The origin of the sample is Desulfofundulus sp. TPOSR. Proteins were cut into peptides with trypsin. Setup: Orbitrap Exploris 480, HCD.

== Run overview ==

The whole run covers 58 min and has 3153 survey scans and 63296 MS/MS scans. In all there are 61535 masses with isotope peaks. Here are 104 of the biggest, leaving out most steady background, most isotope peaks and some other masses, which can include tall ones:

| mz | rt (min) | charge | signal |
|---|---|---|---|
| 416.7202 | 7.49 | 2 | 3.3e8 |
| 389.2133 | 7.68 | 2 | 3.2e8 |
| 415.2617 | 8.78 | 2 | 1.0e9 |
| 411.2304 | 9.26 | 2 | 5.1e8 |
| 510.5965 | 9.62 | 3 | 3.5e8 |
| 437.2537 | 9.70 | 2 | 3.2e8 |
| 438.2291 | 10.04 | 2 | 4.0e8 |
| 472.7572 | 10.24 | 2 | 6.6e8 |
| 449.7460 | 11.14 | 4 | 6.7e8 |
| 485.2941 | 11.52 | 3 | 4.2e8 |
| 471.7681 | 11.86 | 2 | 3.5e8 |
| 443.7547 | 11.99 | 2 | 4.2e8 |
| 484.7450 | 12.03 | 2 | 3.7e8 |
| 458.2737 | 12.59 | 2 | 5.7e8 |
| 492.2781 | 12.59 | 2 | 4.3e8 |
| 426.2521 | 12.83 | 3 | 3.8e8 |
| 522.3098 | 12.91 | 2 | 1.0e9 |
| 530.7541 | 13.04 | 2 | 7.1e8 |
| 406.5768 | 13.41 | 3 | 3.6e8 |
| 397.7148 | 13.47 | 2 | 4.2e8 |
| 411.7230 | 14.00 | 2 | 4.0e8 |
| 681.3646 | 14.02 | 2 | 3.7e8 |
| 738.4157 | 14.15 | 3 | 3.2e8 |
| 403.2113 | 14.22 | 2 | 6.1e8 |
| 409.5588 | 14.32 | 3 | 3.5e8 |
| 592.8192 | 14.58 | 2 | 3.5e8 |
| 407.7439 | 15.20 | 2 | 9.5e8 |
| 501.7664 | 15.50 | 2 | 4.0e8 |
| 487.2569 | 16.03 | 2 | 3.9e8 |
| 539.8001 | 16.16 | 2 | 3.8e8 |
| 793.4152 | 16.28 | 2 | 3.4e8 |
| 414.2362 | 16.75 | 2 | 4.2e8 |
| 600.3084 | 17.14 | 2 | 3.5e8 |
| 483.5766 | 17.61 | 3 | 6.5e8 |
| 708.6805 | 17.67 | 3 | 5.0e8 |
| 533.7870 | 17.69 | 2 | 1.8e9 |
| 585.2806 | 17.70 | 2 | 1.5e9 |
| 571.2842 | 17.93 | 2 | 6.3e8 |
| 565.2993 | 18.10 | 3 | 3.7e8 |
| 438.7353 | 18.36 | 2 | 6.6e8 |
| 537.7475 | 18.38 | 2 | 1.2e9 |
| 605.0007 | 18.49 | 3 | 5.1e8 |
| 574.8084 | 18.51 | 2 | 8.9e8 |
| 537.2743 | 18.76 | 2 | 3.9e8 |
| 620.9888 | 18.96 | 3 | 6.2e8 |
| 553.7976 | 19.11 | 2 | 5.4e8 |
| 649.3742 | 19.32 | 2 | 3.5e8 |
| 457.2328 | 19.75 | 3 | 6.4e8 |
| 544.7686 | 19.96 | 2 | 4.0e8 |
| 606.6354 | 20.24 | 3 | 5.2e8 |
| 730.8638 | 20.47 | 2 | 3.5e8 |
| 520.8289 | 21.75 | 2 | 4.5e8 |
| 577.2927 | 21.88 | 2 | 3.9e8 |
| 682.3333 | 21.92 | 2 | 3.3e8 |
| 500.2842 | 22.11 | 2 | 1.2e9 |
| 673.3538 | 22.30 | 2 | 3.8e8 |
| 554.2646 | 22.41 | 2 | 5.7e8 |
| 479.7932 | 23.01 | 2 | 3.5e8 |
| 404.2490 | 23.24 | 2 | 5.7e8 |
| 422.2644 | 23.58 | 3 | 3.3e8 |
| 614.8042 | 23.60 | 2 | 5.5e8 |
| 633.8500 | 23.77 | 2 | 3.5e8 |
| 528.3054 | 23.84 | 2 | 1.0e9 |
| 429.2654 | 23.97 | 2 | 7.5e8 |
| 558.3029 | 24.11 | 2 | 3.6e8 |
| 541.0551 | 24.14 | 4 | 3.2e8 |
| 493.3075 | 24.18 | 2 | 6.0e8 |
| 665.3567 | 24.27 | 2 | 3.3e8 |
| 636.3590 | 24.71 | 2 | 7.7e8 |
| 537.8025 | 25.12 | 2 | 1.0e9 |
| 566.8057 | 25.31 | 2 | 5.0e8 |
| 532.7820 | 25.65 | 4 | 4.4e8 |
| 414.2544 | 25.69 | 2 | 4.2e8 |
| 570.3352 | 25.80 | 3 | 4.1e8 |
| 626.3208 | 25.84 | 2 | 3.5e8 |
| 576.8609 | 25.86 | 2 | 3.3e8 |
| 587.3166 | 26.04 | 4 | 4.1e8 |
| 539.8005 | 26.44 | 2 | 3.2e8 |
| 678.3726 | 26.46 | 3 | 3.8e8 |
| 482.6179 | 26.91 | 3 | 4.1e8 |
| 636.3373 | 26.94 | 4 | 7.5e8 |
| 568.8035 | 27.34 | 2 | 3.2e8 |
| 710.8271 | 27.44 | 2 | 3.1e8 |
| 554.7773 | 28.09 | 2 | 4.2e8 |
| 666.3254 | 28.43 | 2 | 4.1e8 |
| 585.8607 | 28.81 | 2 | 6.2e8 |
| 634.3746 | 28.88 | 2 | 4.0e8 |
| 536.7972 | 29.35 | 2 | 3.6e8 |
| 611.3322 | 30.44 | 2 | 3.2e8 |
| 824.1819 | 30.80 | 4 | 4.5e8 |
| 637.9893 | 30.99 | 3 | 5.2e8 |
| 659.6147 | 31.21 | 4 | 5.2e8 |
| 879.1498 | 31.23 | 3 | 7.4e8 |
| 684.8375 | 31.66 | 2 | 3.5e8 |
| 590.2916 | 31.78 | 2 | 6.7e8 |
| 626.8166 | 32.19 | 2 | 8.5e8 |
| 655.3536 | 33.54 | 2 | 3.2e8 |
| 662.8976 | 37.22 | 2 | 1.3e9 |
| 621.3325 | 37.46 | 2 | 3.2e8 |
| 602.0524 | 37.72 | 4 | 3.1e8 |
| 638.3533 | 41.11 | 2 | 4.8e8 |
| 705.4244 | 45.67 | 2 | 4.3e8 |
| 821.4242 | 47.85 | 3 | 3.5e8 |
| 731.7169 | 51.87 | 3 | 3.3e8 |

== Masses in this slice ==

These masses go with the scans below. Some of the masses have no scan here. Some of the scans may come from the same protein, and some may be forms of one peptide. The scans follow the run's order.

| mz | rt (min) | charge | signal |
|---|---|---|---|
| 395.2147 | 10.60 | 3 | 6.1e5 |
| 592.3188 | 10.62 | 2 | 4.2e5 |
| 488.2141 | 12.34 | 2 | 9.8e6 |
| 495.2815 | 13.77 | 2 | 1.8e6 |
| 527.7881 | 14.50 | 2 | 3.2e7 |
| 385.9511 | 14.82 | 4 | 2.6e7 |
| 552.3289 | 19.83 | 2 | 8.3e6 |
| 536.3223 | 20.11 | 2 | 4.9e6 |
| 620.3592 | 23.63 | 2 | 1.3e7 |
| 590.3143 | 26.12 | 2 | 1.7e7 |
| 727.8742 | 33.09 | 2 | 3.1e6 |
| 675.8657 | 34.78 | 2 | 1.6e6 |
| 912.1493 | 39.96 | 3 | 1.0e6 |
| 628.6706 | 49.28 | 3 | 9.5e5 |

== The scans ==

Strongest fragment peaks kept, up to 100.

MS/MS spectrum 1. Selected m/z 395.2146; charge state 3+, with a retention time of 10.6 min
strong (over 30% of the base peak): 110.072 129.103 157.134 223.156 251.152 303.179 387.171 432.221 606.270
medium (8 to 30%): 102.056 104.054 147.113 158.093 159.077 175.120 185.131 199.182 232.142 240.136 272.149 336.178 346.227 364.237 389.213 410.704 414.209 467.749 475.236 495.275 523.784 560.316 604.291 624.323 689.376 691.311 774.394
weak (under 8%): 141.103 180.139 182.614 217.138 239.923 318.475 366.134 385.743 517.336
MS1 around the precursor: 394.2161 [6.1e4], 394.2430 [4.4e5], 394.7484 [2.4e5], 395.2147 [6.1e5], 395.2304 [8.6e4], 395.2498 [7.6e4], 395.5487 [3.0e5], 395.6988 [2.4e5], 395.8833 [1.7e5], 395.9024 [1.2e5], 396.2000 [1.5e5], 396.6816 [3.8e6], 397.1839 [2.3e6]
Peak annotations:
y1: 175.12
y2: 232.14
y3: 303.18
y5: 560.32
y7^2: 410.70
y9^2: 523.78
b2: 251.15
b3: 364.24
b4: 495.28
b5: 624.32
y1-17: 158.09
y5-17^2: 272.15
y6-18^2: 336.18
b3-18: 346.23
b7-18^2: 432.22
b8-18^2: 467.75
a2: 223.16
precursor-18^3: 389.21
imm. E: 102.06
imm. M: 104.05
imm. H: 110.07
First choice: HILMEEKAGR
Posterior probability: 0.90
Also possible: HILMEKEAGR 0.05
Two adjacent residues could be the other way round.

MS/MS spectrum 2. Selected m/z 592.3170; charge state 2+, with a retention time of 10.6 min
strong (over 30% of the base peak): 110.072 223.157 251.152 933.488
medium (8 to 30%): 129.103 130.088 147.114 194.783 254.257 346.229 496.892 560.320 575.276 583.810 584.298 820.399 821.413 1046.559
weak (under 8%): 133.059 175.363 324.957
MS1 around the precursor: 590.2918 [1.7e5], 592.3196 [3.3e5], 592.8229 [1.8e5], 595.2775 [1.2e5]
Peak annotations:
y5: 560.32
y7: 820.40
y8: 933.49
y9: 1046.56
b2: 251.15
b3-18: 346.23
a2: 223.16
precursor-17^2: 583.81
imm. H: 110.07
First choice: HILMEEKAGR
Posterior probability: 0.90

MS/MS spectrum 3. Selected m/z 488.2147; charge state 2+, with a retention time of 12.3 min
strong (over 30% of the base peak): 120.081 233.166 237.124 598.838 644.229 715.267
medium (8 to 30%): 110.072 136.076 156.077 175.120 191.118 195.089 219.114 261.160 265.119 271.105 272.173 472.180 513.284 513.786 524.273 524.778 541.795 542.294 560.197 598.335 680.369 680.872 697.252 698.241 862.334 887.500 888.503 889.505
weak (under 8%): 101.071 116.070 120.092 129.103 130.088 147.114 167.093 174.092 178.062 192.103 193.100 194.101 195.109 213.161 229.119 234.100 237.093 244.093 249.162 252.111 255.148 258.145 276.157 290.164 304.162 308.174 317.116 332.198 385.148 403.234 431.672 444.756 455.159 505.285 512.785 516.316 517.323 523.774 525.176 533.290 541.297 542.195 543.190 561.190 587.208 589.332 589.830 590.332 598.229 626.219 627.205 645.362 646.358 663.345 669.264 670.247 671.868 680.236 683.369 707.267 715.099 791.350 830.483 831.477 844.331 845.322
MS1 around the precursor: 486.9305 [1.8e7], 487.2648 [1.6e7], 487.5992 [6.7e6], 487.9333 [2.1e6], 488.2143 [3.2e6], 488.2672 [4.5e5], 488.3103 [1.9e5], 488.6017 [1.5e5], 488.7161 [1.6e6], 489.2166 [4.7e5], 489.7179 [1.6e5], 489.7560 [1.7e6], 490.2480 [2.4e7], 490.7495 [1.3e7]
Peak annotations:
y1: 156.08
y2: 271.11
y3: 385.15
y4: 472.18
y5: 587.21
y6: 644.23
y7: 715.27
y8: 862.33
y8^2: 431.67
b2: 261.16
b3: 332.20
y6-18: 626.22
y6-17: 627.21
y7-18: 697.25
y7-17: 698.24
y8-18: 844.33
a2: 233.17
int. FA-28: 191.12
int. FA: 219.11
int. AGD: 244.09
imm. H: 110.07
imm. F: 120.08
First choice: IFAGDSNDH
Posterior probability: 0.99
Likely also present: TYIGHGGKEIVER (3+), giving y1 175.12, b2 265.12, y2 304.16, y3 403.23, y4 516.32, y5 645.36, y8 887.50

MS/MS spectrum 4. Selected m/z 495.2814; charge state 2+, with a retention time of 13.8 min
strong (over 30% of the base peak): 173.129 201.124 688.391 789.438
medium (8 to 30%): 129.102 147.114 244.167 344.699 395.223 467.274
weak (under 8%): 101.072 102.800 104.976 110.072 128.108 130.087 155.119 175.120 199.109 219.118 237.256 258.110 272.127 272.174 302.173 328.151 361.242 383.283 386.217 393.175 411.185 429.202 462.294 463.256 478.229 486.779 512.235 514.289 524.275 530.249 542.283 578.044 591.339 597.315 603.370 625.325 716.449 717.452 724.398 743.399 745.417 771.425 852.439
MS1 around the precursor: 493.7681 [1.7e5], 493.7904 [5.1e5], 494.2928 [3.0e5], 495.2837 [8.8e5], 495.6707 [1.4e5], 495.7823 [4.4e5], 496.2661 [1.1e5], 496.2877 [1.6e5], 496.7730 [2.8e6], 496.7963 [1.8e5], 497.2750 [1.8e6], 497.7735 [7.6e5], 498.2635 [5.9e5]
Peak annotations:
y1: 147.11
y3: 361.24
y4: 462.29
y5: 591.34
y6: 688.39
y6^2: 344.70
y7: 789.44
y7^2: 395.22
b2: 201.12
b3: 302.17
y1-18: 129.10
y1-17: 130.09
y7-18: 771.43
y7-18^2: 386.22
a2: 173.13
int. TP: 199.11
int. TPE: 328.15
int. TPET: 429.20
int. PETTI: 542.28
First choice: TVTPETTIK
Posterior probability: 0.99

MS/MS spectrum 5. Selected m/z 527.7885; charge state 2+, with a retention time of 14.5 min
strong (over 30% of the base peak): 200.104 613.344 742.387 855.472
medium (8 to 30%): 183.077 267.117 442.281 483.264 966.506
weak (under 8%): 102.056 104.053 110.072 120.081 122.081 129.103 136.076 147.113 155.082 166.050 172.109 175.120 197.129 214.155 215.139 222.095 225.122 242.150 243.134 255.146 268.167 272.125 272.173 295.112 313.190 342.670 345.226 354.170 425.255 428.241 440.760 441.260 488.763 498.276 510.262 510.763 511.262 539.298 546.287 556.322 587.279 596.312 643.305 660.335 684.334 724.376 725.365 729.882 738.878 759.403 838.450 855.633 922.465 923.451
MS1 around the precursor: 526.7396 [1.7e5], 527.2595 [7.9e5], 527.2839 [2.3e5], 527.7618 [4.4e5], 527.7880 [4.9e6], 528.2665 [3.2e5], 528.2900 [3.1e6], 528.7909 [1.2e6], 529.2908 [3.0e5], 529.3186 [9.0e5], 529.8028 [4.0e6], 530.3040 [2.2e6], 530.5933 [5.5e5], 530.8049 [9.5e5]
Peak annotations:
y1: 175.12
y3: 345.23
y4: 442.28
y5: 556.32
y6: 613.34
y7: 742.39
y8: 855.47
y8^2: 428.24
b2: 200.10
b3: 313.19
y4-17: 425.26
y5-17: 539.30
y6-17: 596.31
y7-18: 724.38
y7-17: 725.37
y8-17: 838.45
y9-17: 966.51
y9-18^2: 483.26
b2-17: 183.08
a2: 172.11
int. PG: 155.08
int. QI-28: 214.16
int. IE-28: 215.14
int. IE-18: 225.12
int. QI: 242.15
int. IE: 243.13
int. PGL: 268.17
imm. E: 102.06
First choice: AQIEGNPGLR
Posterior probability: 0.99

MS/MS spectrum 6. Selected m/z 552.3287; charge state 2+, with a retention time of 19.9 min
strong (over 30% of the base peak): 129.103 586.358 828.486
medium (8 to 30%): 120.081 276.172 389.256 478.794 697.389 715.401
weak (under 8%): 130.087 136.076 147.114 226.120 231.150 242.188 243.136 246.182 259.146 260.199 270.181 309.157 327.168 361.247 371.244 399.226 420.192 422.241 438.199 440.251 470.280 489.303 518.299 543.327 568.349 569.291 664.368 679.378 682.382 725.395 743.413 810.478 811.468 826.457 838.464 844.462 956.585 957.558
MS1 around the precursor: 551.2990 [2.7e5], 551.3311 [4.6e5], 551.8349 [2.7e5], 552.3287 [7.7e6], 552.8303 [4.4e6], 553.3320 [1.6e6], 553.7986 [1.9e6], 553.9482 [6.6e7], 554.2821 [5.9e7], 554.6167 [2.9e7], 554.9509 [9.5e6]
Peak annotations:
y1: 147.11
y2: 260.20
y3: 361.25
y4: 489.30
y5: 586.36
y6: 715.40
y7: 828.49
y8: 956.59
y8^2: 478.79
b2: 276.17
b3: 389.26
b4: 518.30
b6: 743.41
b7: 844.46
y1-18: 129.10
y1-17: 130.09
y2-18: 242.19
y5-18: 568.35
y6-18: 697.39
y7-18: 810.48
y8-17^2: 470.28
b2-17: 259.15
b3-18: 371.24
b6-18: 725.40
b7-18: 826.46
precursor-18^2: 543.33
int. PQ: 226.12
int. IE: 243.14
int. PQT-18: 309.16
int. PQT: 327.17
int. PQTL: 440.25
imm. F: 120.08
First choice: FKIEPQTLK
Posterior probability: 0.99

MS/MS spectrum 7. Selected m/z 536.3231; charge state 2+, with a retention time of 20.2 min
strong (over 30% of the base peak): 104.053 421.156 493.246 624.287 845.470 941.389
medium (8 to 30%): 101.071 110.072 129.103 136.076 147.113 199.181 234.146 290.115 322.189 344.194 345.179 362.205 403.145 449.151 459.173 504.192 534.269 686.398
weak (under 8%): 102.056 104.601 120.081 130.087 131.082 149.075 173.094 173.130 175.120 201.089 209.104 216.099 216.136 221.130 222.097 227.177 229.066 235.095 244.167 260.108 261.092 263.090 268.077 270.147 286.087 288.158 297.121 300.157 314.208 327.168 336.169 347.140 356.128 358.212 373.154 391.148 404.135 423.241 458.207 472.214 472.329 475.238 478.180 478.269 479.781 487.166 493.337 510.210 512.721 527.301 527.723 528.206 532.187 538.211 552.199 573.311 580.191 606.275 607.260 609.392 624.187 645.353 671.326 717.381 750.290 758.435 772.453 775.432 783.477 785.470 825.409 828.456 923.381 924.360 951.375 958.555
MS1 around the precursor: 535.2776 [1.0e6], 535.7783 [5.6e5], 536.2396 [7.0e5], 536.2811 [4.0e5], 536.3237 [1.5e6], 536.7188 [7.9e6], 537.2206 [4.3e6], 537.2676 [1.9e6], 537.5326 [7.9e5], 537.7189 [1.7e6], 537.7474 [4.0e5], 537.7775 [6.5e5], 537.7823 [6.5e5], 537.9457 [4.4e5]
Peak annotations:
y1: 147.11
y4: 358.21
y6: 645.35
y7: 758.44
y8: 845.47
y8^2: 423.24
y9: 958.56
y9^2: 479.78
b2: 227.18
b3: 314.21
y1-18: 129.10
y1-17: 130.09
a2: 199.18
imm. M: 104.05
First choice: LISIMRPGGK
Posterior probability: 0.99
Likely also present: SSIVLNNVAR (2+), giving y1 175.12, b3 288.16, y5 573.31, y6 686.40, y7 785.47

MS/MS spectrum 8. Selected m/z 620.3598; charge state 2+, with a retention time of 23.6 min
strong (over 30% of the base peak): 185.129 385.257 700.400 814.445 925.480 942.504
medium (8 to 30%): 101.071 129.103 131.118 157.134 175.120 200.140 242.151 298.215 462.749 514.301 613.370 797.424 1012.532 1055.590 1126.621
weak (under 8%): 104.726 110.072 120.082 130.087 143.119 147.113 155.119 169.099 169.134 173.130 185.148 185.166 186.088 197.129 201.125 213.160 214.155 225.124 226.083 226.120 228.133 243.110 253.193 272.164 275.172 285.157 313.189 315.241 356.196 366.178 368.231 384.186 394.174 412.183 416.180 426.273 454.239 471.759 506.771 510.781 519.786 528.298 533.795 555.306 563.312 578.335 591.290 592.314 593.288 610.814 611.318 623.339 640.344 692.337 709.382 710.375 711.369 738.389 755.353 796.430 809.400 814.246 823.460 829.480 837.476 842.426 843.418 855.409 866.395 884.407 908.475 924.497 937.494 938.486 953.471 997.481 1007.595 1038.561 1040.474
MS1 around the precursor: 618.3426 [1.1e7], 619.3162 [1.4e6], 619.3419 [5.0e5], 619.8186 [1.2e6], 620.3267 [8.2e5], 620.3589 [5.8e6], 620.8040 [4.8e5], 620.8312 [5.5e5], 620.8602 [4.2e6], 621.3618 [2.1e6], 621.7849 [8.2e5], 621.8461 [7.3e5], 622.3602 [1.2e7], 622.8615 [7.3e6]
Peak annotations:
y1: 175.12
y3: 385.26
y4: 514.30
y5: 613.37
y6: 700.40
y7: 814.45
y8: 942.50
y8^2: 471.76
y9: 1055.59
y9^2: 528.30
y10: 1126.62
b2: 185.13
b3: 298.22
b4: 426.27
y3-17: 368.23
y7-18: 796.43
y7-17: 797.42
y8-18: 924.50
y8-17: 925.48
y8-18^2: 462.75
y9-17: 1038.56
y9-17^2: 519.79
y10-17^2: 555.31
a2: 157.13
int. IQ-28: 214.16
int. IQ: 242.15
int. QN: 243.11
int. AIQ: 313.19
int. IQN: 356.20
imm. Q: 101.07
First choice: LAIQNSVEPIR
Posterior probability: 0.99

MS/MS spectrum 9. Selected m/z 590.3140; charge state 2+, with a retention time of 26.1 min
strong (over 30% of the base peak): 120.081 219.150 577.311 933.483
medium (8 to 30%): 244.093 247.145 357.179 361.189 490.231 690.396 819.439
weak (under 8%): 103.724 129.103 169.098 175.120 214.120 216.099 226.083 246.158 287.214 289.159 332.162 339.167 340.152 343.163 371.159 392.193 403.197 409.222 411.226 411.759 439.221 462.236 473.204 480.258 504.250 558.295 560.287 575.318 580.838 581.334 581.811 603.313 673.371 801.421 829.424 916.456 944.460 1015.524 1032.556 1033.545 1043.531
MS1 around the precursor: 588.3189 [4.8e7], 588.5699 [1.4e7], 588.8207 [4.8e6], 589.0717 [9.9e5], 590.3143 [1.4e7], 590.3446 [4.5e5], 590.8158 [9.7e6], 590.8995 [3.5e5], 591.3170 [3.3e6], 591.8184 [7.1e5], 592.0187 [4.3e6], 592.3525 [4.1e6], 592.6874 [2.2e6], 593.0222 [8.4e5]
Peak annotations:
y1: 175.12
y2: 246.16
y3: 409.22
y4: 480.26
y5: 577.31
y5^2: 289.16
y6: 690.40
y7: 819.44
y8: 933.48
y9: 1032.56
b2: 247.15
b3: 361.19
b4: 490.23
b5: 603.31
y3-17: 392.19
y5-17: 560.29
y6-17: 673.37
y9-17: 1015.52
b4-17: 473.20
b8-18: 916.46
a2: 219.15
a4: 462.24
a5: 575.32
int. PA: 169.10
int. VN: 214.12
int. NE-28: 216.10
int. NE-18: 226.08
int. NE: 244.09
int. PAY: 332.16
int. NEL-18: 339.17
int. VNE: 343.16
int. NEL: 357.18
int. PAYA: 403.20
int. ELPA: 411.23
imm. F: 120.08
First choice: FVNELPAYAR
Posterior probability: 0.99

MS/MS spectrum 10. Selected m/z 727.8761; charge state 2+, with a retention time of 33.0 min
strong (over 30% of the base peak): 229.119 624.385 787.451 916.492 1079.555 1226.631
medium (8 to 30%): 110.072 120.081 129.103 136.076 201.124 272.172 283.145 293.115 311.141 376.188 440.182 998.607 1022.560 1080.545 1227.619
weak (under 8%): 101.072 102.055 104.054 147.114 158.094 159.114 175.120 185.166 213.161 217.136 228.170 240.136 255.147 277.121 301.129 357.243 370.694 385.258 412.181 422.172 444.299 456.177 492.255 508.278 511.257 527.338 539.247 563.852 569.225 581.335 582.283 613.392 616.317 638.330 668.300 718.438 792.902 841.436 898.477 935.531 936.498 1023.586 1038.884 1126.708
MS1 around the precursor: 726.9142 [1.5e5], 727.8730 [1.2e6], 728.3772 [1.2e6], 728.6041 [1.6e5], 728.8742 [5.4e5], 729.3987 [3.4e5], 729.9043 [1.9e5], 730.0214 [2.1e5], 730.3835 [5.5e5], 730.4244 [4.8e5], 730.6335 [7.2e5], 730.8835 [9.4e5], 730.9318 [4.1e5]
Peak annotations:
y1: 175.12
y2: 272.17
y3: 385.26
y5: 527.34
y6: 624.39
y7: 787.45
y8: 916.49
y9: 1079.56
y10: 1226.63
b2: 229.12
b3: 376.19
b4: 539.25
b5: 668.30
y1-17: 158.09
y2-17: 255.15
y8-18: 898.48
a2: 201.12
a4: 511.26
int. PAA: 240.14
int. EF: 277.12
int. FY-28: 283.15
int. YE: 293.12
int. FY: 311.14
int. EFY-18: 422.17
int. EFY: 440.18
int. YEY: 456.18
int. EFYE: 569.23
imm. E: 102.06
imm. F: 120.08
imm. Y: 136.08
First choice: VEFYEYPAALPR
Posterior probability: 0.99

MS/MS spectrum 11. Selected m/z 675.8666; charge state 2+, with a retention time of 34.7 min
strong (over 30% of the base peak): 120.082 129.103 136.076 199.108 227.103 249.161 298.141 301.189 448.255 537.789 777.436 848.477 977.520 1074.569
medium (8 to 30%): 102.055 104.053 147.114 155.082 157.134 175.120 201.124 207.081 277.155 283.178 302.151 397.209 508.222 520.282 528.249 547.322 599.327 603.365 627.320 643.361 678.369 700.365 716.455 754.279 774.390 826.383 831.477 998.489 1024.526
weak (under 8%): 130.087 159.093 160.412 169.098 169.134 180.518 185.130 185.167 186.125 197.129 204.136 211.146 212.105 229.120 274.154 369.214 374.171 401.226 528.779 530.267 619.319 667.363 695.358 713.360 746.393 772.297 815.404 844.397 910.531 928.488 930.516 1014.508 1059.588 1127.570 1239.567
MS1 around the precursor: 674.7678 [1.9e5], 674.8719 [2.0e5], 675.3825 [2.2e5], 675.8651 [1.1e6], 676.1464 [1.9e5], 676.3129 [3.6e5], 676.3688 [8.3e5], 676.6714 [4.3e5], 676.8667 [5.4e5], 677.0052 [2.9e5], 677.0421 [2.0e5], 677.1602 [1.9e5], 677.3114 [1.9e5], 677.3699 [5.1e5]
Peak annotations:
y1: 147.11
y2: 204.14
y3: 301.19
y4: 448.26
y5: 547.32
y6: 678.37
y7: 777.44
y8: 848.48
y9: 977.52
y10: 1074.57
y10^2: 537.79
y11^2: 619.32
b2: 277.16
y1-18: 129.10
y1-17: 130.09
y2-18: 186.13
y3-18: 283.18
y10-18^2: 528.78
a2: 249.16
int. PG: 155.08
int. PE-28: 199.11
int. PE: 227.10
int. PEA: 298.14
int. FPG: 302.15
int. PEAV: 397.21
int. AVMV: 401.23
int. PEAVM: 528.25
int. PEAVMV: 627.32
imm. E: 102.06
imm. M: 104.05
imm. F: 120.08
imm. Y: 136.08
First choice: LYPEAVMVFPGK
Posterior probability: 0.99

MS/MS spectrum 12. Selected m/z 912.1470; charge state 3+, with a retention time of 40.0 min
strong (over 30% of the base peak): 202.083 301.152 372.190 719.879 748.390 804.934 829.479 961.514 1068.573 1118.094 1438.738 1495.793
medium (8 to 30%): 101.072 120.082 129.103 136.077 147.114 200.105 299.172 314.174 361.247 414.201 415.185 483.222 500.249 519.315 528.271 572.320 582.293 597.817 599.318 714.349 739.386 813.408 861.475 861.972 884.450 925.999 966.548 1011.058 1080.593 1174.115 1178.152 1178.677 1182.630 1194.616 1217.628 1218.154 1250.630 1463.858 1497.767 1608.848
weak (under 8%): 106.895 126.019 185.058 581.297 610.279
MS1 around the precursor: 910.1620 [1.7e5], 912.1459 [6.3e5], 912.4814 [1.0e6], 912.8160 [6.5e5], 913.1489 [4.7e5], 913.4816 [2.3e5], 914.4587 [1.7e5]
Peak annotations:
y1: 147.11
y3: 361.25
y5: 519.32
y9: 829.48
y10: 966.55
y12: 1080.59
y14: 1194.62
y14^2: 597.82
y16: 1438.74
y16^2: 719.88
y17: 1495.79
y17^2: 748.39
y18: 1608.85
y18^2: 804.93
y19^2: 861.48
y20^2: 926.00
y21^2: 961.51
y22^2: 1011.06
y23^2: 1068.57
y24^2: 1118.09
y26^2: 1217.63
b2: 202.08
b3: 301.15
b4: 372.19
b5: 500.25
b6: 599.32
b7: 714.35
b8: 813.41
b9: 884.45
y1-18: 129.10
y17-18^2: 739.39
b2-17: 185.06
b5-17: 483.22
b6-17: 582.29
int. AQ: 200.11
int. VAQ: 299.17
int. VDV: 314.17
int. AQVD: 414.20
int. DVAE: 415.19
imm. Q: 101.07
imm. F: 120.08
y19^2+i: 861.97
First choice: SNVAQVDVAEILGPFGGGGHPAAASATIK
Posterior probability: 0.99

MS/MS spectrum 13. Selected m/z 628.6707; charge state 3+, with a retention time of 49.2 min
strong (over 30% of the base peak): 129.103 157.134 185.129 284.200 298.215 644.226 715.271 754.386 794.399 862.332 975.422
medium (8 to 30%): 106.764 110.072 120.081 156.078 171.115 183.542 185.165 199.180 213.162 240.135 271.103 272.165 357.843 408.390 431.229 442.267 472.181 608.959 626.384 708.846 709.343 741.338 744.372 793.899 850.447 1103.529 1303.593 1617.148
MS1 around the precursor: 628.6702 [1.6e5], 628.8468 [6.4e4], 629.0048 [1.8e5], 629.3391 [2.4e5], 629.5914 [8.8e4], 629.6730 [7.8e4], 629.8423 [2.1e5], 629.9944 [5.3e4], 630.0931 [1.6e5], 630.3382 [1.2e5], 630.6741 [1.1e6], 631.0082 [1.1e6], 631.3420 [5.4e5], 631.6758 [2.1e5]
Against scan 3, the neutral mass is about 908.58 Da heavier. Recurring here: that scan's y1, y2, y4, y6, y7 and y8.
Peak annotations:
y1: 156.08
y2: 271.10
y4: 472.18
y6: 644.23
y7: 715.27
y8: 862.33
y9: 975.42
y10: 1103.53
y12: 1303.59
y13^2: 708.85
y14^2: 744.37
y15^2: 793.90
y16^2: 850.45
b2: 185.13
b3: 298.22
a2: 157.13
int. VA: 171.12
int. LV-28: 185.17
int. LV: 213.16
int. LVA: 284.20
int. LAEK: 442.27
imm. H: 110.07
imm. F: 120.08
y13^2+i: 709.34
y15^2+i: 794.40
First choice: AILVALAEKIFAGDSNDH
Posterior probability: 0.99

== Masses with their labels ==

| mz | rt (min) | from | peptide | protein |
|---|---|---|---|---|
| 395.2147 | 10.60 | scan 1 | HILMEEKAGR | tRNA nucleotidyltransferase (CCA-adding enzyme) (A0A1M6HEQ0) |
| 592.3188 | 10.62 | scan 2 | HILMEEKAGR | tRNA nucleotidyltransferase (CCA-adding enzyme) (A0A1M6HEQ0) |
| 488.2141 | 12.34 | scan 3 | IFAGDSNDH | ATP-binding protein (A0A1M6E0A6) |
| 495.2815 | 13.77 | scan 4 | TVTPETTIK | tRNA nucleotidyltransferase (CCA-adding enzyme) (A0A1M6HEQ0) |
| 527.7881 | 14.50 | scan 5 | AQIEGNPGLR | ATP-binding protein (A0A1M6E0A6) |
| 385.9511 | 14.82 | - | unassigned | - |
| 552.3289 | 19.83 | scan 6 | FKIEPQTLK | tRNA nucleotidyltransferase (CCA-adding enzyme) (A0A1M6HEQ0) |
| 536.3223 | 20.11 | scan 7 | LISIMRPGGK | ATP-binding protein (A0A1M6E0A6) |
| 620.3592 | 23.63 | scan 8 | LAIQNSVEPIR | ATP-binding protein (A0A1M6E0A6) |
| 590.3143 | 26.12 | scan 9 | FVNELPAYAR | ATP-binding protein (A0A1M6E0A6) |
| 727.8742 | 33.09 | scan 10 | VEFYEYPAALPR | tRNA nucleotidyltransferase (CCA-adding enzyme) (A0A1M6HEQ0) |
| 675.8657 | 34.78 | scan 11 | LYPEAVMVFPGK | tRNA nucleotidyltransferase (CCA-adding enzyme) (A0A1M6HEQ0) |
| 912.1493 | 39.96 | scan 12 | SNVAQVDVAEILGPFGGGGHPAAASATIK | tRNA nucleotidyltransferase (CCA-adding enzyme) (A0A1M6HEQ0) |
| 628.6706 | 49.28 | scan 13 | AILVALAEKIFAGDSNDH | ATP-binding protein (A0A1M6E0A6) |

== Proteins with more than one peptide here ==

- Scans 1, 2, 4, 6, 10, 11 and 12: 6 peptides of tRNA nucleotidyltransferase (CCA-adding enzyme) (SAMN02745219_01993, A0A1M6HEQ0, Desulfofundulus thermosubterraneus). These scans cover residues 24-35, 257-285, 320-328, 546-557, 631-639 and 664-673 of its 878 residues.
- Scans 3, 5, 7, 8, 9 and 13: 6 peptides of ATP-binding protein (SAMN02745219_01082, A0A1M6E0A6, Desulfofundulus thermosubterraneus). These scans cover residues 861-870, 884-893, 907-917, 1075-1084 and 1117-1134 of its 1134 residues.